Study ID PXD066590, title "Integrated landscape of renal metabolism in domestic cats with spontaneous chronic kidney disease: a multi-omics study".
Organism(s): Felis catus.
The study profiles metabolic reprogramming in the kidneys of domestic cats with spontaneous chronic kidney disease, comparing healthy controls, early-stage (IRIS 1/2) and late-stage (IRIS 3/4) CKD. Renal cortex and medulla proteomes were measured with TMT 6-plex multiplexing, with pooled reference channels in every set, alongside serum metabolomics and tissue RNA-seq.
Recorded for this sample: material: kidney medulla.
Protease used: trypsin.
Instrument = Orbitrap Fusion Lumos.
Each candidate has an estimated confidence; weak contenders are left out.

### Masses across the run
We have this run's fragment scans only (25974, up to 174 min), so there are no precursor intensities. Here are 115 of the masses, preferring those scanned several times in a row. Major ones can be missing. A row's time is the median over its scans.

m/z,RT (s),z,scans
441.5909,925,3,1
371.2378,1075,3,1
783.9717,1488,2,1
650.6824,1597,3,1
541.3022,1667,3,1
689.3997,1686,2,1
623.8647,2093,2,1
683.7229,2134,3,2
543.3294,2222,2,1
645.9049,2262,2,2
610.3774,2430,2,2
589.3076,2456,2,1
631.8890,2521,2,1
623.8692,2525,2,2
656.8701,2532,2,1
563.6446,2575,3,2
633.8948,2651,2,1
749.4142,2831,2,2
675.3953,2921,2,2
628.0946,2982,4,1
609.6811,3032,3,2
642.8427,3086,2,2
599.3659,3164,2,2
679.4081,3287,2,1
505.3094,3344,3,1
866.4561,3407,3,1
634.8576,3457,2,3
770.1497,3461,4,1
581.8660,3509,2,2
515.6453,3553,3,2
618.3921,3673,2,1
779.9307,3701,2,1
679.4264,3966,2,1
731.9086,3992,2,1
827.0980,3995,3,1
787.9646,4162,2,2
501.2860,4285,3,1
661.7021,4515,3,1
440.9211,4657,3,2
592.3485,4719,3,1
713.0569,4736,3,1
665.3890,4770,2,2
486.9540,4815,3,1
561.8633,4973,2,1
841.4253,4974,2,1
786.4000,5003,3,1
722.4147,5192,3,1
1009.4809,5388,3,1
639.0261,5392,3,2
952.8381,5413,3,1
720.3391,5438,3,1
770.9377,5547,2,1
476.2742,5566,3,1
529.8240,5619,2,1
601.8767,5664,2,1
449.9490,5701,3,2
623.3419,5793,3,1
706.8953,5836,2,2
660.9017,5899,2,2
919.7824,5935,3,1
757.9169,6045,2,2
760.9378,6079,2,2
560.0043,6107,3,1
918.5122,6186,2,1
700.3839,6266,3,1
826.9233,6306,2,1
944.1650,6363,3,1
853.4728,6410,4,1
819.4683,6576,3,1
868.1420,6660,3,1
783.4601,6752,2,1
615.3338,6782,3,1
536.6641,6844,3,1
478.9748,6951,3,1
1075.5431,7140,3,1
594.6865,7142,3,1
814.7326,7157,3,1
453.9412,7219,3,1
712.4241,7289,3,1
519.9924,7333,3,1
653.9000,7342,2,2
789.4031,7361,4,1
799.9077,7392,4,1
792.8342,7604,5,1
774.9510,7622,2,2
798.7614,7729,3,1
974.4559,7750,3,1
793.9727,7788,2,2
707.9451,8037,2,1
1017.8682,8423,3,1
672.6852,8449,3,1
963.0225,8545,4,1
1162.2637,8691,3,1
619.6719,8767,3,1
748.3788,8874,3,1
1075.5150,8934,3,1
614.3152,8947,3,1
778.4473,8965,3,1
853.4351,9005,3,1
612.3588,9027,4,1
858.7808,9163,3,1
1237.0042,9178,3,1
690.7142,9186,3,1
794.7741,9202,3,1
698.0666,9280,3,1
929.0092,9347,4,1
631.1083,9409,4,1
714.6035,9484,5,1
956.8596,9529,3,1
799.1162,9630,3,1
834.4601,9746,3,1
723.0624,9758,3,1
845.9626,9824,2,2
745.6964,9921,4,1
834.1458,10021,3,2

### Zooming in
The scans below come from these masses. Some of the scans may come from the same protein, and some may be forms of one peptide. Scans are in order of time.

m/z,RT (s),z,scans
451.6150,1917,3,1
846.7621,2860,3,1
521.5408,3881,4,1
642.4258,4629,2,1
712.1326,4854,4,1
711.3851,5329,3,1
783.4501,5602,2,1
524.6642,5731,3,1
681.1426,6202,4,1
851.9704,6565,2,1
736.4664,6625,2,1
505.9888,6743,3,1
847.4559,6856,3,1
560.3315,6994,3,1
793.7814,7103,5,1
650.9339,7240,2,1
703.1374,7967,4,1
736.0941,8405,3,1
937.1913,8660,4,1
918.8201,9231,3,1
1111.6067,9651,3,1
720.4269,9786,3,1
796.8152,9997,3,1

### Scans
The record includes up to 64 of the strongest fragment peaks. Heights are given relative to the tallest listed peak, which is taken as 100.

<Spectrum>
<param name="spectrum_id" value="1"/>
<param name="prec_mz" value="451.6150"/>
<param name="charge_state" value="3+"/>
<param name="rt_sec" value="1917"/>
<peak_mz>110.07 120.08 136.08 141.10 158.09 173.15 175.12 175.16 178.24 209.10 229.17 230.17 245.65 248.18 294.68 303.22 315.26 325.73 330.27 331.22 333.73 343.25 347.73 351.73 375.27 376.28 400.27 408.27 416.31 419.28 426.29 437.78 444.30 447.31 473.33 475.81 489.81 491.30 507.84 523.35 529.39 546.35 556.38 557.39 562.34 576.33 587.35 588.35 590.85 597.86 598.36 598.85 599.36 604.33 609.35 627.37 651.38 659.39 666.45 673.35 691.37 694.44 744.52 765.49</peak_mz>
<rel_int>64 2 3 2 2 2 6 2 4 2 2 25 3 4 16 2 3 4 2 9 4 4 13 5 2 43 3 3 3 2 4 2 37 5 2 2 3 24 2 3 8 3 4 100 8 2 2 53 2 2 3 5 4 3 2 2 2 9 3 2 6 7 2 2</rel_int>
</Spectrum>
Marked peaks: 376.28 is y1 +K[+229.1629], 491.30 is y2 +D, 588.35 is y3 +P, 294.68 is y3(2+), 659.39 is y4 +A, 331.22 is b1 +[+229.1629]-T, 444.30 is b2 +L, 557.39 is b3 +L, 694.44 is b4 +H, 347.73 is b4(2+), 765.49 is b5 +A, 426.29 is b2-H2O, 303.22 is a1, 416.31 is a2, 529.39 is a3, 666.45 is a4, 209.10 is int. HA, 110.07 is immonium H, 230.17 is cleaved tag
Likeliest peptide: [+229.1629]-TLLHAPDK[+229.1629] (very high)

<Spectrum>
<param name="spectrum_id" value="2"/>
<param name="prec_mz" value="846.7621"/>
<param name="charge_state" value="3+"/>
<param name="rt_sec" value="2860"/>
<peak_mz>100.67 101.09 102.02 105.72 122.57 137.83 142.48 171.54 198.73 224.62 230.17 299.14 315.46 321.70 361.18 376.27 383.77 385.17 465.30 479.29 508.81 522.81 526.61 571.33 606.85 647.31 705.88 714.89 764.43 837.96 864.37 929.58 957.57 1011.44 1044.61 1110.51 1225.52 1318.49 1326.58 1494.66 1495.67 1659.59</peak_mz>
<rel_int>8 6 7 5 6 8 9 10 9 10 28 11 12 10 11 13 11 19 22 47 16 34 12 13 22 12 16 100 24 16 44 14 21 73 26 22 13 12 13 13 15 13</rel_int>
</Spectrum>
Marked peaks: 361.18 is y3 +GER, 864.37 is y8, 1011.44 is y9 +F, 1110.51 is y10 +V, 1326.58 is y12 +TD, 1494.66 is y14 +PA, 957.57 is b5, 479.29 is b5(2+), 1044.61 is b6 +S, 522.81 is b6(2+), 571.33 is b7(2+) +P, 606.85 is b8(2+) +A, 714.89 is b10(2+) +TD, 764.43 is b11(2+) +V, 837.96 is b12(2+) +F, 705.88 is b10-H2O(2+), 929.58 is a5, 385.17 is int. ESPA, 230.17 is cleaved tag, 1495.67 is y14 M+1
Likeliest peptide: [+229.1629]-K[+229.1629]GSPESPATDVFGSTEEGER (high)

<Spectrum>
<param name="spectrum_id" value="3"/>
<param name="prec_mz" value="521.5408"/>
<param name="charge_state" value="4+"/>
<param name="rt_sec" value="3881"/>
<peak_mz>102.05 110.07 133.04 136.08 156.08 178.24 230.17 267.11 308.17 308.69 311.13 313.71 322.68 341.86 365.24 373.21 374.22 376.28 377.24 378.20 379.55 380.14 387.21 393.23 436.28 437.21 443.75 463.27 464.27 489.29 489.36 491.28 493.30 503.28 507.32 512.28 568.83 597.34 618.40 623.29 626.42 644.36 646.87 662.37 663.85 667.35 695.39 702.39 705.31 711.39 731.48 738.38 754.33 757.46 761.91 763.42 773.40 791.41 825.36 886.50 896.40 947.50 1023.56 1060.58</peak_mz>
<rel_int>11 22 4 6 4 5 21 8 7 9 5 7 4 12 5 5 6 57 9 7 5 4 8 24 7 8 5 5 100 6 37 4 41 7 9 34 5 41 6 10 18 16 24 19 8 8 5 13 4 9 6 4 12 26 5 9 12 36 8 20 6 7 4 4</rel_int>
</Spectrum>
Marked peaks: 376.28 is y1 +K[+229.1629], 489.36 is y2 +I, 626.42 is y3 +H, 313.71 is y3(2+), 757.46 is y4 +M, 886.50 is y5 +E, 443.75 is y5(2+), 1023.56 is y6 +H, 512.28 is y6(2+), 341.86 is y6(3+), 568.83 is y7(2+) +L, 379.55 is y7(3+), 597.34 is y8(2+) +G, 646.87 is y9(2+) +V, 711.39 is y10(2+) +E, 761.91 is y11(2+) +T, 393.23 is b1 +[+229.1629]-Y, 464.27 is b2 +A, 662.37 is b4 +PT, 791.41 is b5 +E, 947.50 is b7 +VG, 1060.58 is b8 +L, 663.85 is b10(2+) +HE, 503.28 is y6-H2O(2+), 702.39 is y10-H2O(2+), 644.36 is b4-H2O, 773.40 is b5-H2O, 365.24 is a1, 436.28 is a2, 763.42 is a5, 267.11 is int. HE, 308.17 is int. GLH, 437.21 is int. GLHE, 102.05 is immonium E, 110.07 is immonium H, 136.08 is immonium Y, 230.17 is cleaved tag
Likeliest peptide: [+229.1629]-YAPTEVGLHEMHIK[+229.1629] (very high)

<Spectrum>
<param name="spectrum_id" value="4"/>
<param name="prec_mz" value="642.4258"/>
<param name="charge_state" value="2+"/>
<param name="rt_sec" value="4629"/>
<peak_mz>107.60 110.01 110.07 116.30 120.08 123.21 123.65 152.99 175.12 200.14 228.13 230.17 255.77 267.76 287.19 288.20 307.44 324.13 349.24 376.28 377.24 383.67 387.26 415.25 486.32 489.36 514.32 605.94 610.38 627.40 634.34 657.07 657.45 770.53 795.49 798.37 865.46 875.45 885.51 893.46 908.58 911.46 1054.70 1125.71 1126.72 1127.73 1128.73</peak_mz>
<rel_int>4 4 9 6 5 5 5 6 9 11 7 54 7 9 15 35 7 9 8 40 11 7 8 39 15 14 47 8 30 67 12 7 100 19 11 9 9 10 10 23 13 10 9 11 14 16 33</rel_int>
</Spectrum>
Marked peaks: 376.28 is y1 +K[+229.1629], 489.36 is y2 +L, 657.45 is y4 +PA, 770.53 is y5 +L, 287.19 is b1 +[+229.1629]-G, 415.25 is b2 +Q, 514.32 is b3 +V, 627.40 is b4 +L, 795.49 is b6 +PA, 908.58 is b7 +L, 610.38 is b4-NH3, 387.26 is a2, 486.32 is a3, 200.14 is int. QV-CO, 228.13 is int. QV, 230.17 is cleaved tag
Likeliest peptide: [+229.1629]-GQVLPALK[+229.1629] (very high)
Likely also present: [+229.1629]-FQETGTIVVEGHELHEEDIR (4+), giving 175.12 is y1, 288.20 is y2, 634.34 is b3, 798.37 is y6, 893.46 is b6, 911.46 is y7

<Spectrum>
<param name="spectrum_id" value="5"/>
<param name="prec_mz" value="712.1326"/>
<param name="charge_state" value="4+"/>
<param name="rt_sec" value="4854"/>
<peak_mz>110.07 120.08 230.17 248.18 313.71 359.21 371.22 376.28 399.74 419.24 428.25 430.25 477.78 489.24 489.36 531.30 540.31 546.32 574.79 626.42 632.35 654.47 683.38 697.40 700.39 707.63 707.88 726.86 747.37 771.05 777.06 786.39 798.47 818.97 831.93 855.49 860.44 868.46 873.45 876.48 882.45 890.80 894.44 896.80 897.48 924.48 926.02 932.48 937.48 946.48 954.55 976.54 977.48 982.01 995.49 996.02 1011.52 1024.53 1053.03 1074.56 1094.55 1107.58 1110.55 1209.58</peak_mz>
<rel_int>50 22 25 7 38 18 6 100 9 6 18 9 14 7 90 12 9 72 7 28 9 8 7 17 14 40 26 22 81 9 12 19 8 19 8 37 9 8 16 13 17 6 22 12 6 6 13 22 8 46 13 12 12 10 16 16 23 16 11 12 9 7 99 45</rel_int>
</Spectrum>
Marked peaks: 376.28 is y1 +K[+229.1629], 489.36 is y2 +I, 626.42 is y3 +H, 313.71 is y3(2+), 371.22 is y4(2+) +D, 798.47 is y5 +G, 399.74 is y5(2+), 855.49 is y6 +G, 428.25 is y6(2+), 954.55 is y7 +V, 477.78 is y7(2+), 697.40 is y11(2+), 818.97 is y13(2+) +SR, 546.32 is y13(3+), 876.48 is y14(2+) +D, 926.02 is y15(2+) +V, 976.54 is y16(2+) +T, 700.39 is y17(3+) +F, 1107.58 is y18(2+) +D, 359.21 is b1 +[+229.1629]-E, 430.25 is b2 +A, 531.30 is b3 +T, 632.35 is b4 +T, 747.37 is b5 +D, 894.44 is b6 +F, 995.49 is b7 +T, 1094.55 is b8 +V, 1209.58 is b9 +D, 726.86 is b11(2+) +SR, 831.93 is b13(2+) +PL, 882.45 is b14(2+) +T, 946.48 is b15(2+) +Q, 996.02 is b16(2+) +V, 1024.53 is b17(2+) +G, 1053.03 is b18(2+) +G, 1110.55 is b19(2+) +D, 786.39 is b20(3+) +H, 419.24 is y6-H2O(2+), 977.48 is b7-H2O, 873.45 is b14-H2O(2+), 937.48 is b15-H2O(2+), 707.63 is precursor-H2O(4+), 707.88 is precursor-NH3(4+), 110.07 is immonium H, 120.08 is immonium F, 230.17 is cleaved tag
Likeliest peptide: [+229.1629]-EATTDFTVDSRPLTQVGGDHIK[+229.1629] (very high)

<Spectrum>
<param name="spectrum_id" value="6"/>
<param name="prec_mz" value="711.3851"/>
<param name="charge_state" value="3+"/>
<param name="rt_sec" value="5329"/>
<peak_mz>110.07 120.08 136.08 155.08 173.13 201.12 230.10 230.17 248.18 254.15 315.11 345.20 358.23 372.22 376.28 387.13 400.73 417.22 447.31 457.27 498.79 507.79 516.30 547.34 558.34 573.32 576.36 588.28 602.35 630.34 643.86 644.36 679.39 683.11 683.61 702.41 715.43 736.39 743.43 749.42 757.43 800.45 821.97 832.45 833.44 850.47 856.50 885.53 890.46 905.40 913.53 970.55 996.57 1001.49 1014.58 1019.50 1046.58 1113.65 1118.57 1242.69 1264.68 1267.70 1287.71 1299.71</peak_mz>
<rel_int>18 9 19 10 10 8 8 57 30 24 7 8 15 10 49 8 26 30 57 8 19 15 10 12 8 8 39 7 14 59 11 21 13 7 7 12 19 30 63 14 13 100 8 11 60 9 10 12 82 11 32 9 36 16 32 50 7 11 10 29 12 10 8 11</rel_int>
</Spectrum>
Marked peaks: 376.28 is y1 +K[+229.1629], 447.31 is y2 +A, 576.36 is y3 +E, 736.39 is y4 +C[+57.0215], 833.44 is y5 +P, 417.22 is y5(2+), 890.46 is y6 +G, 1019.50 is y7 +E, 1118.57 is y8 +V, 358.23 is b2 +[+229.1629]-GA, 516.30 is b4 +GT, 573.32 is b5 +G, 630.34 is b6 +G, 743.43 is b7 +L, 800.45 is b8 +G, 913.53 is b9 +L, 1014.58 is b10 +T, 1113.65 is b11 +V, 1242.69 is b12 +E, 1299.71 is b13 +G, 558.34 is y3-H2O, 1001.49 is y7-H2O, 996.57 is b10-H2O, 715.43 is a7, 885.53 is a9, 155.08 is int. GP, 173.13 is int. TV-CO, 201.12 is int. TV, 315.11 is int. GPC[+57.0215], 387.13 is int. PC[+57.0215]E, 230.17 is cleaved tag
Likeliest peptide: [+229.1629]-GAGTGGLGLTVEGPC[+57.0215]EAK[+229.1629] (very high)

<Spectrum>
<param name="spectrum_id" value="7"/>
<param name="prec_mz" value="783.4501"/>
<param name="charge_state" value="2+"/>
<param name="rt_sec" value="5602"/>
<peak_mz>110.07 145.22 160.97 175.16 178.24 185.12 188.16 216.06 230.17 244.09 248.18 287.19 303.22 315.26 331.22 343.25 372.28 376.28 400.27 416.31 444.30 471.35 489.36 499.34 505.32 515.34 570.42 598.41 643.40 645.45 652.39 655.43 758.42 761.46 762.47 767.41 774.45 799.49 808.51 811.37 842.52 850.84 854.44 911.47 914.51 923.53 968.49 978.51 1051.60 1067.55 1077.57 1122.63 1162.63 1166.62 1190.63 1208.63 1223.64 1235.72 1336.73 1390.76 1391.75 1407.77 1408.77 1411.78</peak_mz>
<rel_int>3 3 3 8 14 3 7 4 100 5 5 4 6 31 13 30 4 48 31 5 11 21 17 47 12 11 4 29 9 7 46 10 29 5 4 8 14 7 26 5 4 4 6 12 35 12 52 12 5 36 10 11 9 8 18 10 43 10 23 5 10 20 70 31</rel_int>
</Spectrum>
Marked peaks: 376.28 is y1 +K[+229.1629], 505.32 is y2 +E, 652.39 is y3 +F, 767.41 is y4 +D, 854.44 is y5 +S, 911.47 is y6 +G, 968.49 is y7 +G, 1067.55 is y8 +V, 1166.62 is y9 +V, 1223.64 is y10 +G, 343.25 is b1 +[+229.1629]-I, 400.27 is b2 +G, 499.34 is b3 +V, 598.41 is b4 +V, 655.43 is b5 +G, 799.49 is b7 +GS, 914.51 is b8 +D, 1190.63 is b10 +FE, 315.26 is a1, 372.28 is a2, 471.35 is a3, 570.42 is a4, 1162.63 is a10, 774.45 is precursor-H2O(2+), 230.17 is cleaved tag
Likeliest peptide: [+229.1629]-IGVVGGSDFEK[+229.1629] (very high)

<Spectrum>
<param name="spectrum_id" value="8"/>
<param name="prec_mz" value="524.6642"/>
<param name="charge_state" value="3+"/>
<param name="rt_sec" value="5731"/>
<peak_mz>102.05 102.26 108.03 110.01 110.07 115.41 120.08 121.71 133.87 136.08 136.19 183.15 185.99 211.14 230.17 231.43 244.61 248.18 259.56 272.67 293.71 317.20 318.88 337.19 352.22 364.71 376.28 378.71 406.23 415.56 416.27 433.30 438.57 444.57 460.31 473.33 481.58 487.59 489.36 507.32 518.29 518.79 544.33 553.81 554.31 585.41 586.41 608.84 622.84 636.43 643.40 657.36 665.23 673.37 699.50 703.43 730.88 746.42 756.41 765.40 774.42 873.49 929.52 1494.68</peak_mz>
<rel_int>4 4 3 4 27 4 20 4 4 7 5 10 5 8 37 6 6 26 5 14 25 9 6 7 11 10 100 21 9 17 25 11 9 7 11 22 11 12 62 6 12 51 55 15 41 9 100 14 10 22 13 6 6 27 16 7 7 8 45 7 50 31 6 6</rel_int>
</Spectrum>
Marked peaks: 376.28 is y1 +K[+229.1629], 489.36 is y2 +I, 586.41 is y3 +P, 293.71 is y3(2+), 699.50 is y4 +L, 317.20 is b1 +[+229.1629]-S, 416.27 is b2 +V, 544.33 is b3 +Q, 673.37 is b4 +E, 774.42 is b5 +T, 873.49 is b6 +V, 756.41 is b5-H2O, 746.42 is a5, 183.15 is int. LP-CO, 211.14 is int. LP, 102.05 is immonium E, 230.17 is cleaved tag
Likeliest peptide: [+229.1629]-SVQETVLPIK[+229.1629] (very high)

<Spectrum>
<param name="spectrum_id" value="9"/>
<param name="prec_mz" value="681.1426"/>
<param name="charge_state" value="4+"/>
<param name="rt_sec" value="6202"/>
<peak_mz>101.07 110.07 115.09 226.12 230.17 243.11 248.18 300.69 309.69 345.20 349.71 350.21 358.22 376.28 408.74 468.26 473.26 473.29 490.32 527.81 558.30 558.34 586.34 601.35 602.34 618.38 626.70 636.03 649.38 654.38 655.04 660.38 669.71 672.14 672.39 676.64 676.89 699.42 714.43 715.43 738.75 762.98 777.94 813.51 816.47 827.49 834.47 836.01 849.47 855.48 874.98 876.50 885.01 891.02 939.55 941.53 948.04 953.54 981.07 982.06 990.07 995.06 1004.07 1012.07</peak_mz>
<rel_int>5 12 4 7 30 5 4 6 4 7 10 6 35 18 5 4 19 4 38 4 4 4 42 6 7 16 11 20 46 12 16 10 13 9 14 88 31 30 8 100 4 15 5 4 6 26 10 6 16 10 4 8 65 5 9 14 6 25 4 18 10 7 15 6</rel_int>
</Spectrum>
Marked peaks: 376.28 is y1 +K[+229.1629], 490.32 is y2 +N, 618.38 is y3 +Q, 309.69 is y3(2+), 715.43 is y4 +P, 358.22 is y4(2+), 816.47 is y5 +T, 408.74 is y5(2+), 953.54 is y6 +H, 777.94 is y9(2+) +K[+229.1629]ED, 834.47 is y10(2+) +L, 891.02 is y11(2+) +L, 948.04 is y12(2+) +N, 1012.07 is y13(2+) +Q, 345.20 is b1 +[+229.1629]-D, 473.26 is b2 +Q, 586.34 is b3 +L, 699.42 is b4 +I, 941.53 is b6 +QN, 762.98 is b9(2+) +LLK[+229.1629], 885.01 is b11(2+) +ED, 636.03 is b12(3+) +H, 1004.07 is b13(2+) +T, 669.71 is b13(3+), 473.29 is y2-NH3, 601.35 is y3-NH3, 349.71 is y4-NH3(2+), 468.26 is y6-H2O(2+), 876.50 is b11-NH3(2+), 995.06 is b13-H2O(2+), 558.34 is a3, 676.64 is precursor-H2O(4+), 676.89 is precursor-NH3(4+), 226.12 is int. PQ, 243.11 is int. QN, 602.34 is int. K[+229.1629]ED, 101.07 is immonium Q, 110.07 is immonium H, 230.17 is cleaved tag
Likeliest peptide: [+229.1629]-DQLIQNLLK[+229.1629]EDHTPQNK[+229.1629] (very high)

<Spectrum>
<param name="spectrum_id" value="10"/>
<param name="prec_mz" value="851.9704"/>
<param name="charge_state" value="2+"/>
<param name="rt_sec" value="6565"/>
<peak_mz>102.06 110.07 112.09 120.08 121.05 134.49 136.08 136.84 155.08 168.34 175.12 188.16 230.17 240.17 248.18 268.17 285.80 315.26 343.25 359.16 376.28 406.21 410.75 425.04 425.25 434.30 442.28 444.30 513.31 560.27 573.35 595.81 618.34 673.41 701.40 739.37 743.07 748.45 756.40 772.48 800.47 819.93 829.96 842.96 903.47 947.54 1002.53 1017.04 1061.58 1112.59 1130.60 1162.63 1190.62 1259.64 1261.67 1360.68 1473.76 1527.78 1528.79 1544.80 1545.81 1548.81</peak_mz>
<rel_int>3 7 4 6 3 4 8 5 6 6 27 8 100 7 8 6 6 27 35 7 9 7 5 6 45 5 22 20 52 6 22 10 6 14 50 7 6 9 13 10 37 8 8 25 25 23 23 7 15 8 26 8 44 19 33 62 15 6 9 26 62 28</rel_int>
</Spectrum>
Marked peaks: 175.12 is y1 +R, 442.28 is y4 +PGI, 513.31 is y5 +A, 756.40 is y7 +NE, 903.47 is y8 +F, 1002.53 is y9 +V, 1130.60 is y10 +Q, 1259.64 is y11 +E, 1360.68 is y12 +T, 343.25 is b1 +[+229.1629]-L, 444.30 is b2 +T, 573.35 is b3 +E, 701.40 is b4 +Q, 800.47 is b5 +V, 947.54 is b6 +F, 1061.58 is b7 +N, 1190.62 is b8 +E, 1261.67 is b9 +A, 425.25 is y4-NH3, 739.37 is y7-NH3, 1112.59 is y10-H2O, 315.26 is a1, 673.41 is a4, 772.48 is a5, 1162.63 is a8, 842.96 is precursor-H2O(2+), 155.08 is int. PG, 268.17 is int. PGI, 359.16 is int. TEQ, 102.06 is immonium E, 112.09 is immonium R-NH3, 120.08 is immonium F, 230.17 is cleaved tag
Likeliest peptide: [+229.1629]-LTEQVFNEAPGIR (very high)

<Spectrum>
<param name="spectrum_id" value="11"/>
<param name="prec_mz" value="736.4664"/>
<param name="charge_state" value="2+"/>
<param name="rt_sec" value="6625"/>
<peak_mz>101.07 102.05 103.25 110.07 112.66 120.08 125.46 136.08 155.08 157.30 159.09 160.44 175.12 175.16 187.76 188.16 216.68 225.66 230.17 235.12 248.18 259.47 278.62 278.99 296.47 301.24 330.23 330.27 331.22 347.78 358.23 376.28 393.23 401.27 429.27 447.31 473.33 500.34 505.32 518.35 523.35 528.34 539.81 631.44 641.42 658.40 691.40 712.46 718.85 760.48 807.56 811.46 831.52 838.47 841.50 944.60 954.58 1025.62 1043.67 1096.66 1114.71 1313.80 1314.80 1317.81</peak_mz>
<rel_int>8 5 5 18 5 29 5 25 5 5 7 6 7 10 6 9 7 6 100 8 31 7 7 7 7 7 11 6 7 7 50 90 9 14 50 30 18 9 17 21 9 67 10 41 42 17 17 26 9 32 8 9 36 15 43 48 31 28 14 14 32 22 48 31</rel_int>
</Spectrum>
Marked peaks: 376.28 is y1 +K[+229.1629], 447.31 is y2 +A, 518.35 is y3 +A, 631.44 is y4 +L, 760.48 is y5 +E, 831.52 is y6 +A, 944.60 is y7 +L, 1043.67 is y8 +V, 1114.71 is y9 +A, 358.23 is b1 +[+229.1629]-Q, 429.27 is b2 +A, 528.34 is b3 +V, 641.42 is b4 +L, 712.46 is b5 +A, 841.50 is b6 +E, 954.58 is b7 +L, 1025.62 is b8 +A, 1096.66 is b9 +A, 330.23 is a1, 401.27 is a2, 500.34 is a3, 101.07 is immonium Q, 102.05 is immonium E, 230.17 is cleaved tag
Likeliest peptide: [+229.1629]-QAVLAELAAK[+229.1629] (very high)

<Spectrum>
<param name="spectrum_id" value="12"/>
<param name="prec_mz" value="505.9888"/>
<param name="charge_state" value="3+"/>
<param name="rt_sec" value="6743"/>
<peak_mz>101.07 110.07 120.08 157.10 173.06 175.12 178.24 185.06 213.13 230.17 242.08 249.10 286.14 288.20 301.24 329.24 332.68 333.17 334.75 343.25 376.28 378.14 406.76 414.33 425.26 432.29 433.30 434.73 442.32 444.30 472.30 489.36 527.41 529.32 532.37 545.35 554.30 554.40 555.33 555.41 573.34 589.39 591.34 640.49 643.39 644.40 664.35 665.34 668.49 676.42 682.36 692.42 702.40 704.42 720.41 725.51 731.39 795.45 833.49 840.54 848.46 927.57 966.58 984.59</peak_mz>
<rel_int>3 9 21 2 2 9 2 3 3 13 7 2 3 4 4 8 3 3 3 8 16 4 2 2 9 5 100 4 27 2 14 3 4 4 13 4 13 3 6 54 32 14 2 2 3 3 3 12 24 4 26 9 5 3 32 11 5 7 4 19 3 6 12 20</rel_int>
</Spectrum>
Marked peaks: 376.28 is y1 +K[+229.1629], 433.30 is y2 +G, 532.37 is y3 +V, 589.39 is y4 +G, 676.42 is y5 +S, 848.46 is y7 +GD, 329.24 is b1 +[+229.1629]-V, 442.32 is b2 +I, 555.41 is b3 +I, 668.49 is b4 +L, 725.51 is b5 +G, 840.54 is b6 +D, 927.57 is b7 +S, 984.59 is b8 +G, 966.58 is b8-H2O, 301.24 is a1, 414.33 is a2, 527.41 is a3, 640.49 is a4, 157.10 is int. GV, 173.06 is int. GD, 286.14 is int. LGD, 230.17 is cleaved tag
Likeliest peptide: [+229.1629]-VIILGDSGVGK[+229.1629] (very high)

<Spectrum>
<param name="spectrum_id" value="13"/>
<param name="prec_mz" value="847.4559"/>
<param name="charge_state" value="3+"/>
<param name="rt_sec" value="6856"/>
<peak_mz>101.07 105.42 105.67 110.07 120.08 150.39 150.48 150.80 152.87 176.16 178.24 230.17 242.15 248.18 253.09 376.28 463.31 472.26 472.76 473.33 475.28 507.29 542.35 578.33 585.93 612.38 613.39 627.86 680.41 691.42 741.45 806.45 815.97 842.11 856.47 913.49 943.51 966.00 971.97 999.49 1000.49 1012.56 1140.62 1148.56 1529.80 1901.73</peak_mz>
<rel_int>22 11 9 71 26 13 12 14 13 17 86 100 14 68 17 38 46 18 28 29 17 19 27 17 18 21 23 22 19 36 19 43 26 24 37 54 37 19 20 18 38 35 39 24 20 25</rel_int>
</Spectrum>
Marked peaks: 376.28 is y1 +K[+229.1629], 463.31 is y2 +S, 578.33 is y3 +D, 691.42 is y4 +L, 806.45 is y5 +D, 943.51 is y6 +H, 472.26 is y6(2+), 542.35 is b3 +[+229.1629]-AQL, 613.39 is b4 +A, 741.45 is b5 +Q, 856.47 is b6 +D, 913.49 is b7 +G, 1012.56 is b8 +V, 1140.62 is b9 +Q, 242.15 is int. QL, 253.09 is int. HD, 101.07 is immonium Q, 110.07 is immonium H, 230.17 is cleaved tag
Likeliest peptide: [+229.1629]-AQLAQDGVQLC[+57.0215]ALHDLDSK[+229.1629] (very high)

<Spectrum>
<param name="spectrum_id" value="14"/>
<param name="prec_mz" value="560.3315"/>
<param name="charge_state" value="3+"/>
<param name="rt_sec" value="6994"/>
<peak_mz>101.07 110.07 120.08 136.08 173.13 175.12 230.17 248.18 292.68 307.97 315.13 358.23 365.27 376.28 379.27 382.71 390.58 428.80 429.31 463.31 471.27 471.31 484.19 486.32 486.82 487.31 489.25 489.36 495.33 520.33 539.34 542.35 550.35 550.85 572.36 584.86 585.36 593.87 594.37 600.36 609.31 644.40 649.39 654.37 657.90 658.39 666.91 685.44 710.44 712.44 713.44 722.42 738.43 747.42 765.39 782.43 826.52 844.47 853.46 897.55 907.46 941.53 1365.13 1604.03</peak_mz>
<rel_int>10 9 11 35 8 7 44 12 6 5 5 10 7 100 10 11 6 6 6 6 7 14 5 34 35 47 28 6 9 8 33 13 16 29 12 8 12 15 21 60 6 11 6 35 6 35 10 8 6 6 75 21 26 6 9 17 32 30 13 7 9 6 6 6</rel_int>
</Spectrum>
Marked peaks: 376.28 is y1 +K[+229.1629], 539.34 is y2 +Y, 654.37 is y3 +D, 782.43 is y4 +Q, 853.46 is y5 +A, 358.23 is b1 +[+229.1629]-Q, 471.31 is b2 +L, 600.36 is b3 +E, 713.44 is b4 +L, 826.52 is b5 +L, 897.55 is b6 +A, 765.39 is y4-NH3, 382.71 is y4-H2O(2+), 572.36 is a3, 685.44 is a4, 315.13 is int. AQD, 101.07 is immonium Q, 136.08 is immonium Y, 230.17 is cleaved tag
Likeliest peptide: [+229.1629]-QLELLAQDYK[+229.1629] (very high)

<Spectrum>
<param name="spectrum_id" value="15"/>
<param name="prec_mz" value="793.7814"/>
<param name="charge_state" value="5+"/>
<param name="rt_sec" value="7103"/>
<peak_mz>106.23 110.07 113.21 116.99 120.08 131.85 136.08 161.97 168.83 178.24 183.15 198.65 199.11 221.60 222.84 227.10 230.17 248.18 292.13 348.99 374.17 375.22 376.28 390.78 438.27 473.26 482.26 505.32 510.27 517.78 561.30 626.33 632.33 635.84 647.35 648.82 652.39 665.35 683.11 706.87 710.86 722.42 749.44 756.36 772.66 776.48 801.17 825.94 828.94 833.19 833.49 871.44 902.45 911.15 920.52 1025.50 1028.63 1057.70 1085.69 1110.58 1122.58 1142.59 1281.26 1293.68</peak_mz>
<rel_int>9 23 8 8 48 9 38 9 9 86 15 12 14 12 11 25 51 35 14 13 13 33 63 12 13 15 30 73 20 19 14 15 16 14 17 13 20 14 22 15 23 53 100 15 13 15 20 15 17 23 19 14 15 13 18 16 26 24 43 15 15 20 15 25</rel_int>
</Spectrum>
Marked peaks: 376.28 is y1 +K[+229.1629], 505.32 is y2 +E, 652.39 is y3 +F, 749.44 is y4 +P, 375.22 is y4(2+), 1142.59 is y7 +EYT, 438.27 is b2 +[+229.1629]-AH, 722.42 is b5 +VAN, 482.26 is b8(2+) +PSG, 517.78 is b9(2+) +A, 561.30 is b10(2+) +S, 756.36 is b13(2+) +TEC[+57.0215], 473.26 is b8-H2O(2+), 374.17 is int. PFE, 110.07 is immonium H, 120.08 is immonium F, 136.08 is immonium Y, 230.17 is cleaved tag
Likeliest peptide: [+229.1629]-AHVANPSGASTEC[+57.0215]FVTDNADGTYQVEYTPFEK[+229.1629] picked at isotope +1 (high)

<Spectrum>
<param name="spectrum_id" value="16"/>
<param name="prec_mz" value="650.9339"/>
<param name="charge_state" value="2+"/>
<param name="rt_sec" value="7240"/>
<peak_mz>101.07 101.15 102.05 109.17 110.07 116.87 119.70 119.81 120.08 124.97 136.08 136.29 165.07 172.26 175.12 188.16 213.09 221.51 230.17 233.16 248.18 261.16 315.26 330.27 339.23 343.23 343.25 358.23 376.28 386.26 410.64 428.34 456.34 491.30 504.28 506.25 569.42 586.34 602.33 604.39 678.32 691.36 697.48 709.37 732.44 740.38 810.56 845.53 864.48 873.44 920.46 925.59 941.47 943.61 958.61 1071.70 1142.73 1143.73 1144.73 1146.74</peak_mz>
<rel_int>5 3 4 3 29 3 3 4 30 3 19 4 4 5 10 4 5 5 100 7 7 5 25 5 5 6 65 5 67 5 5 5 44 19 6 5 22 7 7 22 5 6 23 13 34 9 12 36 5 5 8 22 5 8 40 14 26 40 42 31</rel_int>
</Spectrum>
Marked peaks: 376.28 is y1 +K[+229.1629], 491.30 is y2 +D, 604.39 is y3 +L, 732.44 is y4 +Q, 845.53 is y5 +I, 958.61 is y6 +I, 343.25 is b1 +[+229.1629]-L, 456.34 is b2 +I, 569.42 is b3 +I, 697.48 is b4 +Q, 810.56 is b5 +L, 925.59 is b6 +D, 315.26 is a1, 428.34 is a2, 101.07 is immonium Q, 230.17 is cleaved tag
Likeliest peptide: [+229.1629]-LIIQLDK[+229.1629] (very high)

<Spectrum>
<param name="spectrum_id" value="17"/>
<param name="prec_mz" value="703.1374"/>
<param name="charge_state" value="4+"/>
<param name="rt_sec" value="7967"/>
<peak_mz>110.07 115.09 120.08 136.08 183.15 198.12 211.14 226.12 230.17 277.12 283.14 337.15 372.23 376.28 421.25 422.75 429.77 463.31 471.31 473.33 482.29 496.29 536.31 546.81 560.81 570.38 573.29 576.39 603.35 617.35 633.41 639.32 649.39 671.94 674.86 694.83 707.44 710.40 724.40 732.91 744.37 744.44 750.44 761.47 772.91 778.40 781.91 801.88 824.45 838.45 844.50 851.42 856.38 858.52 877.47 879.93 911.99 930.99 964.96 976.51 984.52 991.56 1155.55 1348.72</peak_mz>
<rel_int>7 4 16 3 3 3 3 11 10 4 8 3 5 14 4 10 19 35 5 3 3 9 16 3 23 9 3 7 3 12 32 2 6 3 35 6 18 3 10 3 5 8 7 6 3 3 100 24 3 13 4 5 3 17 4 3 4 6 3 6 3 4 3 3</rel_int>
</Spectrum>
Marked peaks: 376.28 is y1 +K[+229.1629], 463.31 is y2 +S, 576.39 is y3 +I, 633.41 is y4 +G, 761.47 is y5 +Q, 858.52 is y6 +P, 429.77 is y6(2+), 471.31 is b2 +[+229.1629]-QL, 570.38 is b3 +V, 707.44 is b4 +H, 844.50 is b5 +H, 422.75 is b5(2+), 991.56 is b6 +F, 496.29 is b6(2+), 560.81 is b7(2+) +E, 617.35 is b8(2+) +I, 1348.72 is b9 +D, 674.86 is b9(2+), 724.40 is b10(2+) +V, 781.91 is b11(2+) +D, 838.45 is b12(2+) +I, 911.99 is b13(2+) +F, 976.51 is b14(2+) +E, 744.44 is y5-NH3, 372.23 is y5-H2O(2+), 421.25 is y6-NH3(2+), 772.91 is b11-H2O(2+), 198.12 is int. PQ-CO, 226.12 is int. PQ, 277.12 is int. FE, 283.14 is int. PQG, 110.07 is immonium H, 120.08 is immonium F, 230.17 is cleaved tag
Likeliest peptide: [+229.1629]-QLVHHFEIDVDIFEPQGISK[+229.1629] (very high)

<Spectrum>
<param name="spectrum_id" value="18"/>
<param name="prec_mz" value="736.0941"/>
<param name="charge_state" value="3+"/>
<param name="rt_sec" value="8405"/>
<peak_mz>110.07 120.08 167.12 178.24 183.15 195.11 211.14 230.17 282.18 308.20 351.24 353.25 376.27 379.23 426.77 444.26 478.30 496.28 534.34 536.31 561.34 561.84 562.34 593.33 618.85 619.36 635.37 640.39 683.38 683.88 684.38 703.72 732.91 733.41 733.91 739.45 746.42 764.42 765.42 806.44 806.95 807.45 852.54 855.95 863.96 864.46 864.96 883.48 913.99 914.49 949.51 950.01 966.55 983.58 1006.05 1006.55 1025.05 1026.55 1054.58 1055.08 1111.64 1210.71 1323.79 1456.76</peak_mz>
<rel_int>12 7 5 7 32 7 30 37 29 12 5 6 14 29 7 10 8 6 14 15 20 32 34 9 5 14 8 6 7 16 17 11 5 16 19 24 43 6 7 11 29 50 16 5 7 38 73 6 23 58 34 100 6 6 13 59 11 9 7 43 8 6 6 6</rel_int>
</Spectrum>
Marked peaks: 376.27 is y1 +K[+229.1629], 534.34 is y3 +GT, 746.42 is y5 +PD, 883.48 is y6 +H, 444.26 is b2 +[+229.1629]-VD, 640.39 is b4 +PV, 739.45 is b5 +V, 852.54 is b6 +I, 983.58 is b7 +M, 1111.64 is b8 +Q, 1210.71 is b9 +V, 1323.79 is b10 +I, 110.07 is immonium H, 230.17 is cleaved tag
Likeliest peptide: [+229.1629]-VDPVVIMQVIHPDGTK[+229.1629] (high)

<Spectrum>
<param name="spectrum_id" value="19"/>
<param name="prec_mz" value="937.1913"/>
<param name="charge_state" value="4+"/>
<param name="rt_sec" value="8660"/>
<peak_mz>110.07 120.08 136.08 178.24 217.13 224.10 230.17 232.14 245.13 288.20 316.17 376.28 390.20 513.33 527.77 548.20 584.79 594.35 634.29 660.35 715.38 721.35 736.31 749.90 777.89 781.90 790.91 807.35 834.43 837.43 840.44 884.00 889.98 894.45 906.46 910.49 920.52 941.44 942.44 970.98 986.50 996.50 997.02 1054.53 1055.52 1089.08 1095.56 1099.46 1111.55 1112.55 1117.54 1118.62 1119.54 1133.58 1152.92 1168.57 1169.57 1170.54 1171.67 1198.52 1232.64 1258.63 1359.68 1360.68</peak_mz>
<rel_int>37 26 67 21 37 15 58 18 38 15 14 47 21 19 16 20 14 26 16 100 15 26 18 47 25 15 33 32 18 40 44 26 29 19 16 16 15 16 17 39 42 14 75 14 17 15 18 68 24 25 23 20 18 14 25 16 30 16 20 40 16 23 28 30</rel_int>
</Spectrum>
Marked peaks: 660.35 is y6, 910.49 is y8 +HI, 1095.56 is y11 +GGA, 1258.63 is y12 +Y, 1359.68 is y13 +T, 736.31 is b5, 807.35 is b6 +A, 1099.46 is b8 +EY, 1198.52 is b9 +V, 245.13 is y4-NH3(2+), 834.43 is y16-H2O(2+), 316.17 is int. PFA, 548.20 is int. PGDYD, 110.07 is immonium H, 120.08 is immonium F, 136.08 is immonium Y, 230.17 is cleaved tag, 1360.68 is y13 M+1
Likeliest peptide: [+229.1629]-DGSC[+57.0215]SAEYVPFAPGDYDVNITYGGAHIPGSPFR (high)

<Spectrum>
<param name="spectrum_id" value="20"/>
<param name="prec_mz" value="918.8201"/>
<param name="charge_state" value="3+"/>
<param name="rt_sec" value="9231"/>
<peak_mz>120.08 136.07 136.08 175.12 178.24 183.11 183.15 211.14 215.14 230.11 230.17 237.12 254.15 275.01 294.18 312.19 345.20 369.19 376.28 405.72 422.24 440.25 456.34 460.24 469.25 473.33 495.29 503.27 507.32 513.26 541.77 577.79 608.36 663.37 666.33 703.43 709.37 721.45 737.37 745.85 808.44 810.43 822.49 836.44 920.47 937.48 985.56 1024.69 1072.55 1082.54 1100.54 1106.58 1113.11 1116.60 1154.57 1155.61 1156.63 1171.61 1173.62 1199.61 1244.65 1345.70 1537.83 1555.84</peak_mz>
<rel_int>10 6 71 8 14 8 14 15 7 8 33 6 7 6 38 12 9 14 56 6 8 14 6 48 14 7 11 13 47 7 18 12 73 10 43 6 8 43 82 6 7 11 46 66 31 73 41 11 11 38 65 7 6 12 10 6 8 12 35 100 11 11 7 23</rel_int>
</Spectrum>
Marked peaks: 376.28 is y1 +K[+229.1629], 507.32 is y2 +M, 608.36 is y3 +T, 721.45 is y4 +L, 822.49 is y5 +T, 985.56 is y6 +Y, 1116.60 is y7 +M, 1173.62 is y8 +G, 1244.65 is y9 +A, 1345.70 is y10 +T, 1555.84 is y12 +PL, 345.20 is b1 +[+229.1629]-D, 503.27 is b3 +GT, 666.33 is b4 +Y, 737.37 is b5 +A, 836.44 is b6 +V, 937.48 is b7 +T, 1100.54 is b8 +Y, 1199.61 is b9 +V, 703.43 is y4-H2O, 1155.61 is y8-H2O, 1537.83 is y12-H2O, 1082.54 is b8-H2O, 709.37 is a5, 808.44 is a6, 1072.55 is a8, 1171.61 is a9, 183.15 is int. PL-CO, 211.14 is int. PL, 215.14 is int. LT, 230.11 is int. TAG, 294.18 is int. PLT-H2O, 312.19 is int. PLT, 440.25 is int. PLTAG, 136.08 is immonium Y, 230.17 is cleaved tag
Likeliest peptide: [+229.1629]-DGTYAVTYVPLTAGMYTLTMK[+229.1629] (very high)

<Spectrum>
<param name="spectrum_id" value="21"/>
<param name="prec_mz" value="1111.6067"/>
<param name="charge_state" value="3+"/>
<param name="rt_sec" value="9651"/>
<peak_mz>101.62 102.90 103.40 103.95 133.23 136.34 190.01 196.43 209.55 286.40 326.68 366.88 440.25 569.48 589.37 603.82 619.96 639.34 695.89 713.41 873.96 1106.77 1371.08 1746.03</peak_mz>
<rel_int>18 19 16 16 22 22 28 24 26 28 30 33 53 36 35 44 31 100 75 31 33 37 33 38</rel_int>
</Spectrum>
Marked peaks: 713.41 is b4, 603.82 is b9(2+), 639.34 is b10(2+) +A, 695.89 is b11(2+) +L, 873.96 is b14(2+) +IQD
Likeliest peptide: [+229.1629]-QNIQGHLGEALIQDLINYC[+57.0215]LSYIAK[+229.1629] (low)

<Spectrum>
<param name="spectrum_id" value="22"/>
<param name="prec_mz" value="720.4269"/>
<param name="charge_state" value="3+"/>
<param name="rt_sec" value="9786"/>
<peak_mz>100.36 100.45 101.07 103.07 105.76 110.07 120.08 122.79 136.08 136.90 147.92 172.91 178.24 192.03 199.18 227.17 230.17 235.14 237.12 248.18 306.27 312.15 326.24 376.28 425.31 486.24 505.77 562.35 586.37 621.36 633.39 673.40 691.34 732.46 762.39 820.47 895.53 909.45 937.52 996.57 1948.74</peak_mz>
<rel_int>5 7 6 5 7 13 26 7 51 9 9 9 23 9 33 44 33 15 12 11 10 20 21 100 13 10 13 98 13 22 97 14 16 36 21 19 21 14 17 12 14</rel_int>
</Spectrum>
Marked peaks: 376.28 is y1 +K[+229.1629], 562.35 is y2 +W, 633.39 is y3 +A, 732.46 is y4 +V, 895.53 is y5 +Y, 996.57 is y6 +T, 227.17 is b2 +LL, 326.24 is b3 +V, 425.31 is b4 +V, 199.18 is a2, 312.15 is int. PVD, 136.08 is immonium Y, 230.17 is cleaved tag
Likeliest peptide: LLVVSNPVDILTYVAWK[+229.1629] (high)

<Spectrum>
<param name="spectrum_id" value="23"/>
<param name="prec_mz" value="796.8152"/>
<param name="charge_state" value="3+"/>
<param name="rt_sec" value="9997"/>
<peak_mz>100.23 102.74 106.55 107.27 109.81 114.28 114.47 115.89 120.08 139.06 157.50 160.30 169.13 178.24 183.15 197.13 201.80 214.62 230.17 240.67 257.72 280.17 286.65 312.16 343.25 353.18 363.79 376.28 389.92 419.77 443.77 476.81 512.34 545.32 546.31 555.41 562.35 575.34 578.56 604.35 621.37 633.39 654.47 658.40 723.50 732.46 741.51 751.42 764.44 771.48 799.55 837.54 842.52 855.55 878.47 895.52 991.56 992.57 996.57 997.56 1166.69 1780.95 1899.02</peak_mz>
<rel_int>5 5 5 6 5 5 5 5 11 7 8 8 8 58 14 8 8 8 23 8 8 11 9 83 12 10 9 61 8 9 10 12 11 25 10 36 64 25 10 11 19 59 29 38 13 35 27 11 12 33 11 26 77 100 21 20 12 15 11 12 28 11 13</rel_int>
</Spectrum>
Relative to scan 22, this peptide measures about 229.16 Da heavier. Shared peaks include scan 22's y1, y2, y3, y4, y5 and y6. Shifted by that mass: scan 22's b3 to 555.41, b4 to 654.47.
Marked peaks: 376.28 is y1 +K[+229.1629], 562.35 is y2 +W, 633.39 is y3 +A, 732.46 is y4 +V, 895.52 is y5 +Y, 996.57 is y6 +T, 343.25 is b1 +[+229.1629]-L, 555.41 is b3 +LV, 654.47 is b4 +V, 741.51 is b5 +S, 855.55 is b6 +N, 1166.69 is b9 +PVD, 723.50 is b5-H2O, 837.54 is b6-H2O, 169.13 is int. PV-CO, 197.13 is int. PV, 312.16 is int. PVD, 230.17 is cleaved tag
Likeliest peptide: [+229.1629]-LLVVSNPVDILTYVAWK[+229.1629] (very high)

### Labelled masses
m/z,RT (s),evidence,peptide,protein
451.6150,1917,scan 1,[+229.1629]-TLLHAPDK[+229.1629],NID1
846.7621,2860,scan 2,[+229.1629]-K[+229.1629]GSPESPATDVFGSTEEGER,PSMD12
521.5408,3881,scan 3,[+229.1629]-YAPTEVGLHEMHIK[+229.1629],FLNB
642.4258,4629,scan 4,[+229.1629]-GQVLPALK[+229.1629],CPN2
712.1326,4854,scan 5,[+229.1629]-EATTDFTVDSRPLTQVGGDHIK[+229.1629],FLNB
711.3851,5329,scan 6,[+229.1629]-GAGTGGLGLTVEGPC[+57.0215]EAK[+229.1629],FLNB
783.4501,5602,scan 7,[+229.1629]-IGVVGGSDFEK[+229.1629],PMM2
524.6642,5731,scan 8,[+229.1629]-SVQETVLPIK[+229.1629],MECP2
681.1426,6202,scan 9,[+229.1629]-DQLIQNLLK[+229.1629]EDHTPQNK[+229.1629],LDHA
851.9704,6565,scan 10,[+229.1629]-LTEQVFNEAPGIR,GPT
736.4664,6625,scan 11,[+229.1629]-QAVLAELAAK[+229.1629],GPT
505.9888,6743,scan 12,[+229.1629]-VIILGDSGVGK[+229.1629],RAB7A
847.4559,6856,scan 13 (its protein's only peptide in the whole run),[+229.1629]-AQLAQDGVQLC[+57.0215]ALHDLDSK[+229.1629],YDJC (rests on one peptide)
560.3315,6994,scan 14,[+229.1629]-QLELLAQDYK[+229.1629],MFN2
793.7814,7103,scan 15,[+229.1629]-AHVANPSGASTEC[+57.0215]FVTDNADGTYQVEYTPFEK[+229.1629] picked at isotope +1,FLNB
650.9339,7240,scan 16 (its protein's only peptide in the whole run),[+229.1629]-LIIQLDK[+229.1629],SLC34A1 (rests on one peptide)
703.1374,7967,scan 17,[+229.1629]-QLVHHFEIDVDIFEPQGISK[+229.1629],ITIH1
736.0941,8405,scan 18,[+229.1629]-VDPVVIMQVIHPDGTK[+229.1629],NUDT12
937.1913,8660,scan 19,[+229.1629]-DGSC[+57.0215]SAEYVPFAPGDYDVNITYGGAHIPGSPFR,FLNB
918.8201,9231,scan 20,[+229.1629]-DGTYAVTYVPLTAGMYTLTMK[+229.1629],FLNB
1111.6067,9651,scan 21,[+229.1629]-QNIQGHLGEALIQDLINYC[+57.0215]LSYIAK[+229.1629] (uncertain),"PMM2, if the peptide is right"
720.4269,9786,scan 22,LLVVSNPVDILTYVAWK[+229.1629],LDHA
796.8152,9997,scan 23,[+229.1629]-LLVVSNPVDILTYVAWK[+229.1629],LDHA

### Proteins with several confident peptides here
- Scans 3, 5, 6, 15, 19 and 20: 6 peptides of Calponin-homology (CH) domain-containing protein (FLNB, A0ABI7YC43). These scans cover residues 1067-1084, 1187-1207, 1246-1299, 1380-1412 and 1819-1832 of its 2633 residues.
- Scans 9, 22 and 23: 2 peptides of L-lactate dehydrogenase (LDHA, A0ABI7YCM0). These scans cover residues 35-51 and 162-178 of its 361 residues.
- Scans 10 and 11: 2 peptides of alanine transaminase (GPT, A0ABI7VSH9). These scans cover residues 380-389 and 392-404 of its 557 residues.